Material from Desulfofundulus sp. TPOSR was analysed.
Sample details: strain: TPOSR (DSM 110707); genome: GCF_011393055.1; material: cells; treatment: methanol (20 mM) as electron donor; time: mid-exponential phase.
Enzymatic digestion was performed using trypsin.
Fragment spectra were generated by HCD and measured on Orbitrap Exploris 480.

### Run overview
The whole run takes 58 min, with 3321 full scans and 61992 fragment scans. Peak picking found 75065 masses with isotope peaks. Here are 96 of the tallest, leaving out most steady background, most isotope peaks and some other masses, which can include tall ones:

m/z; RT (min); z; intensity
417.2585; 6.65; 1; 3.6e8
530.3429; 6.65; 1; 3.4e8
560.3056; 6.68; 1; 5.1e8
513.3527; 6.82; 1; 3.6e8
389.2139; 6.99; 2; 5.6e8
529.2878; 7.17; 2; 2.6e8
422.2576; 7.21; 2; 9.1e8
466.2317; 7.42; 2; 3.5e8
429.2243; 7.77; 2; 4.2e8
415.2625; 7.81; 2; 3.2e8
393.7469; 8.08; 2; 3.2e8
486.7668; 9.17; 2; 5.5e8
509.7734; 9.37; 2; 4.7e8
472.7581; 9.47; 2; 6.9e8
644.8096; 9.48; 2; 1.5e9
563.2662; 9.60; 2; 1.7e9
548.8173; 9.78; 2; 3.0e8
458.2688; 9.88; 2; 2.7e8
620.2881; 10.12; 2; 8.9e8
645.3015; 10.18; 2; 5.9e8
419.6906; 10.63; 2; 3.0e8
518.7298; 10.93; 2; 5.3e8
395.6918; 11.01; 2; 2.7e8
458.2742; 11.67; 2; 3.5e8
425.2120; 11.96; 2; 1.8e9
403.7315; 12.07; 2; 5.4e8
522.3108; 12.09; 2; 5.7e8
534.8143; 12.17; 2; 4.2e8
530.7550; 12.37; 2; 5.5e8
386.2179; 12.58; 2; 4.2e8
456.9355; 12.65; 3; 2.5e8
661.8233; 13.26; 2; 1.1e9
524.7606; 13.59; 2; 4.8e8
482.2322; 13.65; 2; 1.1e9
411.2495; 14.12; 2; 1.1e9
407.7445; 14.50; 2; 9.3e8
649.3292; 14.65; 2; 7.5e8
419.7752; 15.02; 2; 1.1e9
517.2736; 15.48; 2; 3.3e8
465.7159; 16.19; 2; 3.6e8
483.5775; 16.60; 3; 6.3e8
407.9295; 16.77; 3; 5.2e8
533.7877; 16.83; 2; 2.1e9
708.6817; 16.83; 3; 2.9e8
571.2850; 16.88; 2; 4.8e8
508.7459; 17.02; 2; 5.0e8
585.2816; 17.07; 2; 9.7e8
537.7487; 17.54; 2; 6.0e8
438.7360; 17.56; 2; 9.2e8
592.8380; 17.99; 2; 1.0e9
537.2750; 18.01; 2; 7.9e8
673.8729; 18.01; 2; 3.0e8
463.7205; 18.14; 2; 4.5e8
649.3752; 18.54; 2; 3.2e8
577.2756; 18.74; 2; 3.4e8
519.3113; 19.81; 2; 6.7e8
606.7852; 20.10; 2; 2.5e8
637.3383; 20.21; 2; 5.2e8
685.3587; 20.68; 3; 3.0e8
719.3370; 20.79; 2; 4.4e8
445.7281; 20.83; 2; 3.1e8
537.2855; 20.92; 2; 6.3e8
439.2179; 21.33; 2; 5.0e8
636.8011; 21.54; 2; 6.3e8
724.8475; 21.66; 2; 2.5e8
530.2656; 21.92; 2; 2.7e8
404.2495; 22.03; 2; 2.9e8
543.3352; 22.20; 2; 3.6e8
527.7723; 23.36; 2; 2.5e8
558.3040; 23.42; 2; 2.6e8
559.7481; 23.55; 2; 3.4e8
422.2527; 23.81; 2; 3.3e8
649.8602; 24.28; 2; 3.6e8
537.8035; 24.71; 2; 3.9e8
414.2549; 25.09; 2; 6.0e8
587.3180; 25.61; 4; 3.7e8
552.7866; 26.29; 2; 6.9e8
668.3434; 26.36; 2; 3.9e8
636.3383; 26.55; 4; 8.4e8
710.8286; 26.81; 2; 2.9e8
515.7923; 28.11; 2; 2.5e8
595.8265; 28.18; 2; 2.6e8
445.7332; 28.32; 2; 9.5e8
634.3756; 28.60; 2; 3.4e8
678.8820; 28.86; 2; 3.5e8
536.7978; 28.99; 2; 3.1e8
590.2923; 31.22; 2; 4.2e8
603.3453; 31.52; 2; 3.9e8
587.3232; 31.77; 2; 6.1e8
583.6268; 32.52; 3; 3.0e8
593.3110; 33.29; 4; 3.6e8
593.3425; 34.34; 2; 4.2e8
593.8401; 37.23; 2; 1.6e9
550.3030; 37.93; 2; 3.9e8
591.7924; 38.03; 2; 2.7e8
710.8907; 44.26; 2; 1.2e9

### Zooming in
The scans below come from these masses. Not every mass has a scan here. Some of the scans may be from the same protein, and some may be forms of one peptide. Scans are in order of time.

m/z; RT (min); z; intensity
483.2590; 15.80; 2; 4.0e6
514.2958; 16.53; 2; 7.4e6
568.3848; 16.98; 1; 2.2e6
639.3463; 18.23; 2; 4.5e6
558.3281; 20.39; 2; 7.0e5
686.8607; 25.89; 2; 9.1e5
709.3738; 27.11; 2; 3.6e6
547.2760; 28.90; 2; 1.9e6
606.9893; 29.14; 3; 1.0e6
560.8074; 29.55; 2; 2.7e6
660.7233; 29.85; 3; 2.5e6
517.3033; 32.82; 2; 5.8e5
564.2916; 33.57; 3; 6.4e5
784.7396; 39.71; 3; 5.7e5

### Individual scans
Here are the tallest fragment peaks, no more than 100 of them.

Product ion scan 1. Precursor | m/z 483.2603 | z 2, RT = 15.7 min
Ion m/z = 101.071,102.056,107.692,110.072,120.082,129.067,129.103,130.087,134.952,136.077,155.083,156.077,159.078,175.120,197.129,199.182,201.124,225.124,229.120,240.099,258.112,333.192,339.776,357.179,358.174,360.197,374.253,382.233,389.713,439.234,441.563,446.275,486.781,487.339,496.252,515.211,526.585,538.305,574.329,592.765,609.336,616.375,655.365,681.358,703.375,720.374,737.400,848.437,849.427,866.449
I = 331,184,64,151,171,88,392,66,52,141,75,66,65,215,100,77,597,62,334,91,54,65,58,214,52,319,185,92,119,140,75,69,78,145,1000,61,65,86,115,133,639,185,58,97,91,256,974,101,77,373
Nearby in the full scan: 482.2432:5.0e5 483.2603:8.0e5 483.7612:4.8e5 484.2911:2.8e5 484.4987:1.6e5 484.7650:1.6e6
What it could be:
1. VEQLGTRY | high, 98%
Fragment annotation:
| m/z | ion |
|---|---|
| 101.071 | Imm-Q |
| 102.056 | Imm-E |
| 136.077 | Imm-Y |
| 159.078 | internal GT |
| 201.124 | a2+ |
| 229.120 | b2+ |
| 240.099 | internal EQ-H2O |
| 258.112 | internal EQ |
| 357.179 | b3+ |
| 360.197 | y6-H2O++ |
| 439.234 | y3+ |
| 496.252 | y4+ |
| 609.336 | y5+ |
| 720.374 | y6-NH3+ |
| 737.400 | y6+ |
| 848.437 | y7-H2O+ |
| 849.427 | y7-NH3+ |
| 866.449 | y7+ |

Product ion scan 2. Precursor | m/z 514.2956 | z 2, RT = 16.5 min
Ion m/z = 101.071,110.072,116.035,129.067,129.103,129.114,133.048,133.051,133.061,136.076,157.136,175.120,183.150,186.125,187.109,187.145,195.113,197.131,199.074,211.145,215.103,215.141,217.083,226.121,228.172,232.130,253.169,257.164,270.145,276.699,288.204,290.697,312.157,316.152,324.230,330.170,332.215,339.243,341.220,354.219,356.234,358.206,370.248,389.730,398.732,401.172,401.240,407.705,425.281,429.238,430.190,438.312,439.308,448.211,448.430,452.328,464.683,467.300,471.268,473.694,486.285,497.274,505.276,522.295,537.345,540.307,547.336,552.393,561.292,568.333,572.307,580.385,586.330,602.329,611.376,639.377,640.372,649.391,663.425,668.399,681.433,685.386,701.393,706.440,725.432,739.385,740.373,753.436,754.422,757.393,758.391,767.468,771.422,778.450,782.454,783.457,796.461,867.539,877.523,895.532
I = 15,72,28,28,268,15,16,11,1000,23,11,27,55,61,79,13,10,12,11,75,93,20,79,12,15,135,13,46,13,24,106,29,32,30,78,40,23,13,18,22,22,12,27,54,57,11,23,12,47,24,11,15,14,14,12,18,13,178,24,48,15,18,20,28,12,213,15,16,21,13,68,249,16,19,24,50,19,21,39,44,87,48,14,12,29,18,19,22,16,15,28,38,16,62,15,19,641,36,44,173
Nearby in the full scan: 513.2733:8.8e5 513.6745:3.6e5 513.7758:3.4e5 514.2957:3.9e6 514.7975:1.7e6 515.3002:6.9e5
What it could be:
1. AGKPILTDVN | high, 99%
Fragment annotation:
| m/z | ion |
|---|---|
| 101.071 | a2+ |
| 116.035 | y1-NH3+ |
| 129.067 | b2+ |
| 133.061 | y1+ |
| 183.150 | internal PI-CO |
| 186.125 | internal GK |
| 187.145 | internal LT-CO |
| 197.131 | internal LT-H2O |
| 199.074 | internal TD-H2O |
| 211.145 | internal PI |
| 215.103 | y2-NH3+ |
| 215.141 | internal LT |
| 217.083 | internal TD |
| 232.130 | y2+ |
| 257.164 | b3+ |
| 290.697 | b6++ |
| 312.157 | internal LTD-H2O |
| 316.152 | internal TDV |
| 324.230 | internal PIL |
| 330.170 | internal LTD |
| 332.215 | b7-H2O++ |
| 339.243 | internal KPI |
| 341.220 | b7++ |
| 354.219 | b4+ |
| 389.730 | b8-H2O++ |
| 398.732 | b8++ |
| 425.281 | internal PILT |
| 429.238 | internal LTDV |
| 430.190 | y4-H2O+ |
| 439.308 | a5+ |
| 448.211 | y4+ |
| 452.328 | internal KPIL |
| 467.300 | b5+ |
| 540.307 | internal PILTD |
| 552.393 | a6+ |
| 561.292 | y5+ |
| 580.385 | b6+ |
| 639.377 | internal PILTDV |
| 663.425 | b7-H2O+ |
| 681.433 | b7+ |
| 771.422 | y7+ |
| 778.450 | b8-H2O+ |
| 796.461 | b8+ |
| 867.539 | a9+ |
| 877.523 | b9-H2O+ |
| 895.532 | b9+ |

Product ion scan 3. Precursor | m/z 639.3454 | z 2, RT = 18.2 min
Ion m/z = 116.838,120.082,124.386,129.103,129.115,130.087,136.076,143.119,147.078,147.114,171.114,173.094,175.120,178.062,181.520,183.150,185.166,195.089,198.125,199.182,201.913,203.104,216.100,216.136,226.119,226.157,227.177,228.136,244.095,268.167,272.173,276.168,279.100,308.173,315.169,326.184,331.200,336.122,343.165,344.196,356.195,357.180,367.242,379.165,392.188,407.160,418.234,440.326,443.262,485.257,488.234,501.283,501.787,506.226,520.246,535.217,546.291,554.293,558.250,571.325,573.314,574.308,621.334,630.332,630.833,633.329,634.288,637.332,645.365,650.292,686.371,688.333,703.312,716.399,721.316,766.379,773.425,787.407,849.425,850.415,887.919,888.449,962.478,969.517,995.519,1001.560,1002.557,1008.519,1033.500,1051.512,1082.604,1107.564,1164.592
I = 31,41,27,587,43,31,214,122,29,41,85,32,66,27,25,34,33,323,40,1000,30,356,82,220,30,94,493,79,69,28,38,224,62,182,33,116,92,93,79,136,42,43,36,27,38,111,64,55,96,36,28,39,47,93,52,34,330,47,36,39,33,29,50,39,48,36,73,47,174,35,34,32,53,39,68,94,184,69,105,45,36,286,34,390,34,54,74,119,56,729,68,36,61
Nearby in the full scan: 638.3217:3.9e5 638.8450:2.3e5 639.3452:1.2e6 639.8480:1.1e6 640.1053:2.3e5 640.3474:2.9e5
What it could be: unassigned

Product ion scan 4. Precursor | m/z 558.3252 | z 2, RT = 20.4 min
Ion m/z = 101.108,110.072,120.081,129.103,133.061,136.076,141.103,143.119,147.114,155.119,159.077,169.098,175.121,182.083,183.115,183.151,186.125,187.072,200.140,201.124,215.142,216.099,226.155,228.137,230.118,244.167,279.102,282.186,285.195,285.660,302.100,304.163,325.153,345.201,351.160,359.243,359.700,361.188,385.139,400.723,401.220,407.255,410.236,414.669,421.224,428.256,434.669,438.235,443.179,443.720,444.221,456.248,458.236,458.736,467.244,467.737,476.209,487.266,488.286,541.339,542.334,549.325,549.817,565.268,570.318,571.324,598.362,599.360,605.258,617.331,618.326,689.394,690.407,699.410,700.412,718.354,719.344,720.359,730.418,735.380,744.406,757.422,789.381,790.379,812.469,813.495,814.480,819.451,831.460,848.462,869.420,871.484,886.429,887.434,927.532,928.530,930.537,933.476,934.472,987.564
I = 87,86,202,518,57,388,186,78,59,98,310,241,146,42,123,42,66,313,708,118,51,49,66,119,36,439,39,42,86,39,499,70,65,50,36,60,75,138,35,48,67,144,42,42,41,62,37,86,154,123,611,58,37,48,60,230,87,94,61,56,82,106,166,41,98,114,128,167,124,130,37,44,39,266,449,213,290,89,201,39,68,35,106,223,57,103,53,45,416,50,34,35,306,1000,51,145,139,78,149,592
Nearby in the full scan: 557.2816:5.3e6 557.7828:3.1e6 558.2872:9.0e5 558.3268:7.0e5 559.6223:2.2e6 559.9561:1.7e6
What it could be:
1. KGVTLEELAR | fairly high, 90%
Fragment annotation:
| m/z | ion |
|---|---|
| 101.108 | a1+ |
| 169.098 | b2-NH3+ |
| 175.121 | y1+ |
| 186.125 | b2+ |
| 285.195 | b3+ |
| 359.243 | y3+ |
| 488.286 | y4+ |
| 549.325 | precursor-H2O++ |
| 549.817 | precursor-NH3++ |
| 617.331 | y5+ |
| 730.418 | y6+ |
| 757.422 | b7+ |
| 831.460 | y7+ |
| 930.537 | y8+ |
| 987.564 | y9+ |

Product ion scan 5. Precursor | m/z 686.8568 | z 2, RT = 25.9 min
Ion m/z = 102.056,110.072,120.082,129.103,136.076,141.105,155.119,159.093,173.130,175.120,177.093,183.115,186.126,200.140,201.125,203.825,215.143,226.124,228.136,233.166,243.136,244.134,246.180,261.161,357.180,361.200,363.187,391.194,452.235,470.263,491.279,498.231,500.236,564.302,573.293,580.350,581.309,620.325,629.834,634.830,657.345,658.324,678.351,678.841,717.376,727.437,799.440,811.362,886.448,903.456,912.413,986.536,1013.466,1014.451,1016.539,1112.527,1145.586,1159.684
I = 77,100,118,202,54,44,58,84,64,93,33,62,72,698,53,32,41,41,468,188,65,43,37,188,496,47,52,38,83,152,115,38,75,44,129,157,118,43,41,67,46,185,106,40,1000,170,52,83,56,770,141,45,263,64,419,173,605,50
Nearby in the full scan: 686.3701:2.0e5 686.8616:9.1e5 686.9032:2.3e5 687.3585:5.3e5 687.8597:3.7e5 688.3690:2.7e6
What it could be:
1. NIEIWPEKGMR | high, 99%
Fragment annotation:
| m/z | ion |
|---|---|
| 102.056 | Imm-E |
| 159.093 | Imm-W |
| 175.120 | y1+ |
| 186.126 | internal KG |
| 200.140 | a2+ |
| 228.136 | b2+ |
| 243.136 | internal IE |
| 357.180 | b3+ |
| 363.187 | y3+ |
| 452.235 | y7++ |
| 470.263 | b4+ |
| 491.279 | y4+ |
| 573.293 | y9++ |
| 620.325 | y5+ |
| 629.834 | y10++ |
| 678.351 | precursor-NH3++ |
| 717.376 | y6+ |
| 903.456 | y7+ |
| 1016.539 | y8+ |
| 1145.586 | y9+ |

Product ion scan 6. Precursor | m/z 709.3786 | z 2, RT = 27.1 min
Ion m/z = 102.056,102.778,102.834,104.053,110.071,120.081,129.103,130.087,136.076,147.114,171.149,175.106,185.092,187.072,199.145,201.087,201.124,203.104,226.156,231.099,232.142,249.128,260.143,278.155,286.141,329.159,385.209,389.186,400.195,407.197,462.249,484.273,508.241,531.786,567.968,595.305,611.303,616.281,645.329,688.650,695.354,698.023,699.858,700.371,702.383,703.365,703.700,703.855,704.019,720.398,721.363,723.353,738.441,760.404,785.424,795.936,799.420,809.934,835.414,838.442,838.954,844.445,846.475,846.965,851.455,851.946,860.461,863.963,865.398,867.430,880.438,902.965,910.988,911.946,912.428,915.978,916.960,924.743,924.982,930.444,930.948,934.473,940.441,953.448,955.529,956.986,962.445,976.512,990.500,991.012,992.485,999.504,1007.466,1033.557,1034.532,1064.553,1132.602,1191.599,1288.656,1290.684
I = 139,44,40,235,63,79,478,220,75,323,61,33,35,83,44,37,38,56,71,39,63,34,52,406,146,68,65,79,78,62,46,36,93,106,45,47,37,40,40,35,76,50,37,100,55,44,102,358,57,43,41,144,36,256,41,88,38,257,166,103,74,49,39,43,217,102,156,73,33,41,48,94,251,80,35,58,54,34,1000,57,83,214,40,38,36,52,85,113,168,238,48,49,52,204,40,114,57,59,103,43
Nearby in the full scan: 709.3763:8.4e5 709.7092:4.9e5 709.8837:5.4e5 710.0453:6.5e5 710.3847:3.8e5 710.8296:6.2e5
What it could be:
1. GEVVVVNENFGVR | fairly high, 90%
Fragment annotation:
| m/z | ion |
|---|---|
| 102.056 | Imm-E |
| 120.081 | Imm-F |
| 187.072 | b2+ |
| 286.141 | b3+ |
| 385.209 | b4+ |
| 484.273 | b5+ |
| 700.371 | precursor-H2O++ |
| 703.365 | y6-H2O+ |
| 721.363 | y6+ |
| 835.414 | y7+ |
| 934.473 | y8+ |
| 1033.557 | y9+ |
| 1132.602 | y10+ |

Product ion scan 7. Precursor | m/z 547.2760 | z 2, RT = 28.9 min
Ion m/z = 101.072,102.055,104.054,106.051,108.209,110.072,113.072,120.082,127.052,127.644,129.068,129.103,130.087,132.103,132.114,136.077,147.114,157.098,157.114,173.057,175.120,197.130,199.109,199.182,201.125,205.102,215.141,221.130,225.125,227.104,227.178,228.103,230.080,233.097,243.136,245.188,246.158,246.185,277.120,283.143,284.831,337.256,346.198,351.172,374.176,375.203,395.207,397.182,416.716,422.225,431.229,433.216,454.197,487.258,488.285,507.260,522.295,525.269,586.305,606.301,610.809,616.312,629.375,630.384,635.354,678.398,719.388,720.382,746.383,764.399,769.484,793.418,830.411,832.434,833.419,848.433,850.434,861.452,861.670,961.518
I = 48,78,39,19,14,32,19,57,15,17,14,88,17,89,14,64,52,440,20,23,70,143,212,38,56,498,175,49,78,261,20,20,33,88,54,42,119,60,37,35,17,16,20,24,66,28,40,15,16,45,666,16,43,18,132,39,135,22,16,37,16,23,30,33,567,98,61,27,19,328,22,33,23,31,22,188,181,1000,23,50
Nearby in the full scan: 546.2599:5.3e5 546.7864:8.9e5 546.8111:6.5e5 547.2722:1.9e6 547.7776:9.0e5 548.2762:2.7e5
What it could be:
1. TMPEFLEAR | high, 99%
Fragment annotation:
| m/z | ion |
|---|---|
| 102.055 | Imm-E |
| 104.054 | Imm-M |
| 120.082 | Imm-F |
| 175.120 | y1+ |
| 199.109 | internal PE-CO |
| 205.102 | a2+ |
| 215.141 | internal LE-CO |
| 225.125 | internal LE-H2O |
| 227.104 | internal PE |
| 233.097 | b2+ |
| 243.136 | internal LE |
| 246.158 | y2+ |
| 277.120 | internal EF |
| 374.176 | internal PEF |
| 375.203 | y3+ |
| 422.225 | y7-H2O++ |
| 431.229 | y7++ |
| 487.258 | internal PEFL |
| 488.285 | y4+ |
| 635.354 | y5+ |
| 746.383 | y6-H2O+ |
| 764.399 | y6+ |
| 861.452 | y7+ |

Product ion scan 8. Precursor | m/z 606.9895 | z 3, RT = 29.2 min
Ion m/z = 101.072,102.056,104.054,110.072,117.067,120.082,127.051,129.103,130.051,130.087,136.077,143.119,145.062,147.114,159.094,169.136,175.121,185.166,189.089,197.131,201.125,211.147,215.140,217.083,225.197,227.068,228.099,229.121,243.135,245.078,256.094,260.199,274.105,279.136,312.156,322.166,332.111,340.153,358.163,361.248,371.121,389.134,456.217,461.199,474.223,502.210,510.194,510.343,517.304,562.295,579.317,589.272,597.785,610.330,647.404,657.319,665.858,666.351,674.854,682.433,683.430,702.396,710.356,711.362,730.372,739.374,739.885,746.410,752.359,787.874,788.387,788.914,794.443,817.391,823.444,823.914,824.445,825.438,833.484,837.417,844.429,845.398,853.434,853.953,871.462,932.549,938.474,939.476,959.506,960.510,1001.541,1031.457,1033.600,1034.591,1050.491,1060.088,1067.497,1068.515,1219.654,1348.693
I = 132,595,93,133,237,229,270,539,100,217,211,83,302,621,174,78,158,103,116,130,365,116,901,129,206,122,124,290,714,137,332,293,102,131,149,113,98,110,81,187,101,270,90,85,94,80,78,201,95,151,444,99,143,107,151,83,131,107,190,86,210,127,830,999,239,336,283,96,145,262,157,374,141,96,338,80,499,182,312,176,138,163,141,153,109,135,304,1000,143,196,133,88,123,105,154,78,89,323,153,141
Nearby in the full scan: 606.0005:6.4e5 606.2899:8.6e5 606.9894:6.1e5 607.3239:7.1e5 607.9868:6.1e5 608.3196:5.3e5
What it could be:
1. LEVEEGETVWHHILK | high, 99%
Fragment annotation:
| m/z | ion |
|---|---|
| 102.056 | Imm-E |
| 110.072 | Imm-H |
| 129.103 | y1-H2O+ |
| 130.087 | y1-NH3+ |
| 147.114 | y1+ |
| 159.094 | Imm-W |
| 215.140 | a2+ |
| 243.135 | b2+ |
| 260.199 | y2+ |
| 340.153 | internal EVE-H2O |
| 358.163 | internal EVE |
| 510.343 | y4+ |
| 517.304 | y8++ |
| 610.330 | y10++ |
| 647.404 | y5+ |
| 657.319 | b6+ |
| 665.858 | y11-H2O++ |
| 666.351 | y11-NH3++ |
| 674.854 | y11++ |
| 730.372 | y12-H2O++ |
| 739.374 | y12++ |
| 788.914 | y13++ |
| 833.484 | y6+ |
| 844.429 | y14-H2O++ |
| 853.434 | y14++ |
| 932.549 | y7+ |
| 1033.600 | y8+ |
| 1219.654 | y10+ |
| 1348.693 | y11+ |

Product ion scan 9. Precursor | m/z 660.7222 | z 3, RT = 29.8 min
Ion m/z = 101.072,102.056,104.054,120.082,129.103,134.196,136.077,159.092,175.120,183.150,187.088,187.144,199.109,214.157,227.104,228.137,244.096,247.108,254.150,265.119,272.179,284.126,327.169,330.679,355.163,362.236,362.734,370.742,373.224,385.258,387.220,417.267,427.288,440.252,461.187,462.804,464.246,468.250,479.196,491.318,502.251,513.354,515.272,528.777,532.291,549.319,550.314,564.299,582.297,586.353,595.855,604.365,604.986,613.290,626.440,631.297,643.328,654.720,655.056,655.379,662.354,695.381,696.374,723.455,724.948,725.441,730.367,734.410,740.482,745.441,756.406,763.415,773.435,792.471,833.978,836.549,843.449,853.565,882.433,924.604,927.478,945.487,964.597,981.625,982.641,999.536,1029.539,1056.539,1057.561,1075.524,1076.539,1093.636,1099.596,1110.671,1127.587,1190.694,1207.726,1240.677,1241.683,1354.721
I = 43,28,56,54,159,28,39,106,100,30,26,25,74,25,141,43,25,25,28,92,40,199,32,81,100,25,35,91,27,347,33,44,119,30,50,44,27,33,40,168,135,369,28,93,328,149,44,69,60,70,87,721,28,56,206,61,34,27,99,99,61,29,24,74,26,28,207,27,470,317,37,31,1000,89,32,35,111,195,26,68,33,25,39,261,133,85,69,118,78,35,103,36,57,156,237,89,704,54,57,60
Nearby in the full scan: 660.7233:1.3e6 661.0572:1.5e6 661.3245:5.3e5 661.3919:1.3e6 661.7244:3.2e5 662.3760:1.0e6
What it could be: unidentified

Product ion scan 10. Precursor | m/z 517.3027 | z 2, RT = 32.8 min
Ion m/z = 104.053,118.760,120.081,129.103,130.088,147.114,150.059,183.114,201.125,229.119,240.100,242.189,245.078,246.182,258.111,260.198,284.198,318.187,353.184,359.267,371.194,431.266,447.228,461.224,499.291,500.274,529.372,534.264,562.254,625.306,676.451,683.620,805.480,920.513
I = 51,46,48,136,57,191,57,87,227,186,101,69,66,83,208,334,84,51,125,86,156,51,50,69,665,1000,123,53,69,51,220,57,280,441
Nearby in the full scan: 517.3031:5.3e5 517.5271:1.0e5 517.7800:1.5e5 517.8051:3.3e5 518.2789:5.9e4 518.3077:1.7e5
What it could be:
1. LDEFGLIVK | high, 99%
Fragment annotation:
| m/z | ion |
|---|---|
| 120.081 | Imm-F |
| 129.103 | y1-H2O+ |
| 130.088 | y1-NH3+ |
| 147.114 | y1+ |
| 201.125 | a2+ |
| 229.119 | b2+ |
| 246.182 | y2+ |
| 284.198 | internal GLI |
| 359.267 | y3+ |
| 431.266 | internal FGLI |
| 447.228 | internal EFGL |
| 529.372 | y5+ |
| 562.254 | b5+ |
| 805.480 | y7+ |
| 920.513 | y8+ |

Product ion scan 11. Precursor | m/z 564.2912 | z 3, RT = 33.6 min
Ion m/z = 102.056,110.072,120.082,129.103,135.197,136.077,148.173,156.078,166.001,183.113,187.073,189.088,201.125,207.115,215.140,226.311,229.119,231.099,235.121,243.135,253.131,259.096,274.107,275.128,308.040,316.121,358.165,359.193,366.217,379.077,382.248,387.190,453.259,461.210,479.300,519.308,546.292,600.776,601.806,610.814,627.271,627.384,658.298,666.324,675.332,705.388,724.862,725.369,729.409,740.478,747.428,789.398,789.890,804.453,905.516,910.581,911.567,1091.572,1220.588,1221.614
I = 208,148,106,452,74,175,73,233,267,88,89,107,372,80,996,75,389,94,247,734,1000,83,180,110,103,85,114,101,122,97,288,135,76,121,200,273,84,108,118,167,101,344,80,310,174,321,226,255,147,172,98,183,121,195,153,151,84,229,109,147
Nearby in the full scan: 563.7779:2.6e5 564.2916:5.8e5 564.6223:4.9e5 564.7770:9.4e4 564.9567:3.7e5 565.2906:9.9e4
Against scan 8, this peptide measures about 128.09 Da lighter. The peaks in common include scan 8's b2+. Shifted by that mass: that scan's y4+ to 382.248 (y3+ here), y5+ to 519.308 (y4+ here), y6+ to 705.388 (y5+ here), y7+ to 804.453 (y6+ here), y8+ to 905.516 (y7+ here).
What it could be:
1. LEVEEGETVWHHIL | high, 99%
Fragment annotation:
| m/z | ion |
|---|---|
| 102.056 | Imm-E |
| 110.072 | Imm-H |
| 215.140 | a2+ |
| 243.135 | b2+ |
| 358.165 | internal EVE |
| 382.248 | y3+ |
| 387.190 | internal GETV |
| 453.259 | y7++ |
| 461.210 | internal WHH |
| 519.308 | y4+ |
| 546.292 | y9++ |
| 601.806 | y10-H2O++ |
| 610.814 | y10++ |
| 666.324 | y11-H2O++ |
| 675.332 | y11++ |
| 705.388 | y5+ |
| 724.862 | y12++ |
| 725.369 | y12++ M+1 |
| 789.398 | y13++ |
| 804.453 | y6+ |
| 905.516 | y7+ |
| 1091.572 | y9+ |
| 1220.588 | y10+ |

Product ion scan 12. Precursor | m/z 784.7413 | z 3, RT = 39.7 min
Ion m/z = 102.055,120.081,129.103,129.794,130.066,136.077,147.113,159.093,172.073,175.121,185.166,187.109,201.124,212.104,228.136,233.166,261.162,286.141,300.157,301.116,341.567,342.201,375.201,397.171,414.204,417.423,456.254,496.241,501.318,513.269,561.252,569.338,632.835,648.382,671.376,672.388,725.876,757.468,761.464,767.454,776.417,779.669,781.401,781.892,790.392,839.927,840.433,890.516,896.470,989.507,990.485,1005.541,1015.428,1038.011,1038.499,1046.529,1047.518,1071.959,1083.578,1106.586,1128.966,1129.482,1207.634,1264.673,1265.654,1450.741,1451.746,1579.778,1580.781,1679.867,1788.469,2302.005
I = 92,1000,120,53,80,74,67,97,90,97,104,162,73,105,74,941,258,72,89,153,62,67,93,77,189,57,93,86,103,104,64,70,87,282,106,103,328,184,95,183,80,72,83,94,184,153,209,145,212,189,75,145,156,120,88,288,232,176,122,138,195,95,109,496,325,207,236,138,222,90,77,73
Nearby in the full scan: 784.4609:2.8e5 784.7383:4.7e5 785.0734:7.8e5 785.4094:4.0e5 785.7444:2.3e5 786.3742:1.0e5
What it could be:
1. FLNGELVEWGTTDEIFTRPK | high, 99%
Fragment annotation:
| m/z | ion |
|---|---|
| 102.055 | Imm-E |
| 120.081 | Imm-F |
| 129.103 | y1-H2O+ |
| 147.113 | y1+ |
| 159.093 | Imm-W |
| 172.073 | internal NG |
| 228.136 | internal LN |
| 233.166 | a2+ |
| 261.162 | b2+ |
| 300.157 | internal GEL |
| 301.116 | internal NGE |
| 342.201 | internal ELV |
| 375.201 | b3+ |
| 501.318 | y4+ |
| 632.835 | y11++ |
| 648.382 | y5+ |
| 725.876 | y12++ |
| 761.464 | y6+ |
| 781.401 | y13-H2O++ |
| 781.892 | y13-NH3++ |
| 790.392 | y13++ |
| 839.927 | y14++ |
| 840.433 | y14++ M+1 |
| 890.516 | y7+ |
| 896.470 | y15++ |
| 989.507 | y17++ |
| 1005.541 | y8+ |
| 1038.011 | y18-NH3++ |
| 1046.529 | y18++ |
| 1106.586 | y9+ |
| 1207.634 | y10+ |
| 1264.673 | y11+ |
| 1450.741 | y12+ |
| 1451.746 | y12+ M+1 |
| 1579.778 | y13+ |
| 1580.781 | y13+ M+1 |

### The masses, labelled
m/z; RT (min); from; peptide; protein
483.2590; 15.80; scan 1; VEQLGTRY; Flagellar motor switch protein FliN/FliY (A0A1M6FUP9)
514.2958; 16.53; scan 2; AGKPILTDVN; Precorrin-8X methylmutase /cobalt-precorrin 8 methylmutase (A0A1M6DKG9)
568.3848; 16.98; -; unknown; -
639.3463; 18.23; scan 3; unknown; -
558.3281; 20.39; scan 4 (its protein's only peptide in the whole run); KGVTLEELAR; TatD DNase family protein (A0A1M6HVH7) (rests on one peptide)
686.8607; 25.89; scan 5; NIEIWPEKGMR; Anaerobic selenocysteine-containing dehydrogenase (A0A1M6E7A2)
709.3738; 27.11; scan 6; GEVVVVNENFGVR; Flagellar motor switch protein FliN/FliY (A0A1M6FUP9)
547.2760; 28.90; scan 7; TMPEFLEAR; Solute:Na+ symporter, SSS family (A0A1M6KAJ2)
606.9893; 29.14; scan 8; LEVEEGETVWHHILK; Uncharacterized protein (A0A1M6G6D5)
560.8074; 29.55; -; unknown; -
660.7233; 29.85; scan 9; unknown; -
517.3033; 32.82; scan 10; LDEFGLIVK; Putative Mg2+ transporter-C (MgtC) family protein (A0A1M6B487)
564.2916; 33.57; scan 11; LEVEEGETVWHHIL; Uncharacterized protein (A0A1M6G6D5)
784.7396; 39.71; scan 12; FLNGELVEWGTTDEIFTRPK; Phosphate ABC transporter ATP-binding protein, PhoT family (A0A1M6CFW5)

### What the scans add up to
- Scans 1 and 6: 2 peptides of Flagellar motor switch protein FliN/FliY (SAMN02745219_01557, A0A1M6FUP9, Desulfofundulus thermosubterraneus). These scans cover residues 384-396 and 407-414 of its 414 residues.
- Scans 8 and 11: 2 peptides of Uncharacterized protein (SAMN02745219_01645, A0A1M6G6D5, Desulfofundulus thermosubterraneus). These scans cover residues 70-84 of its 119 residues.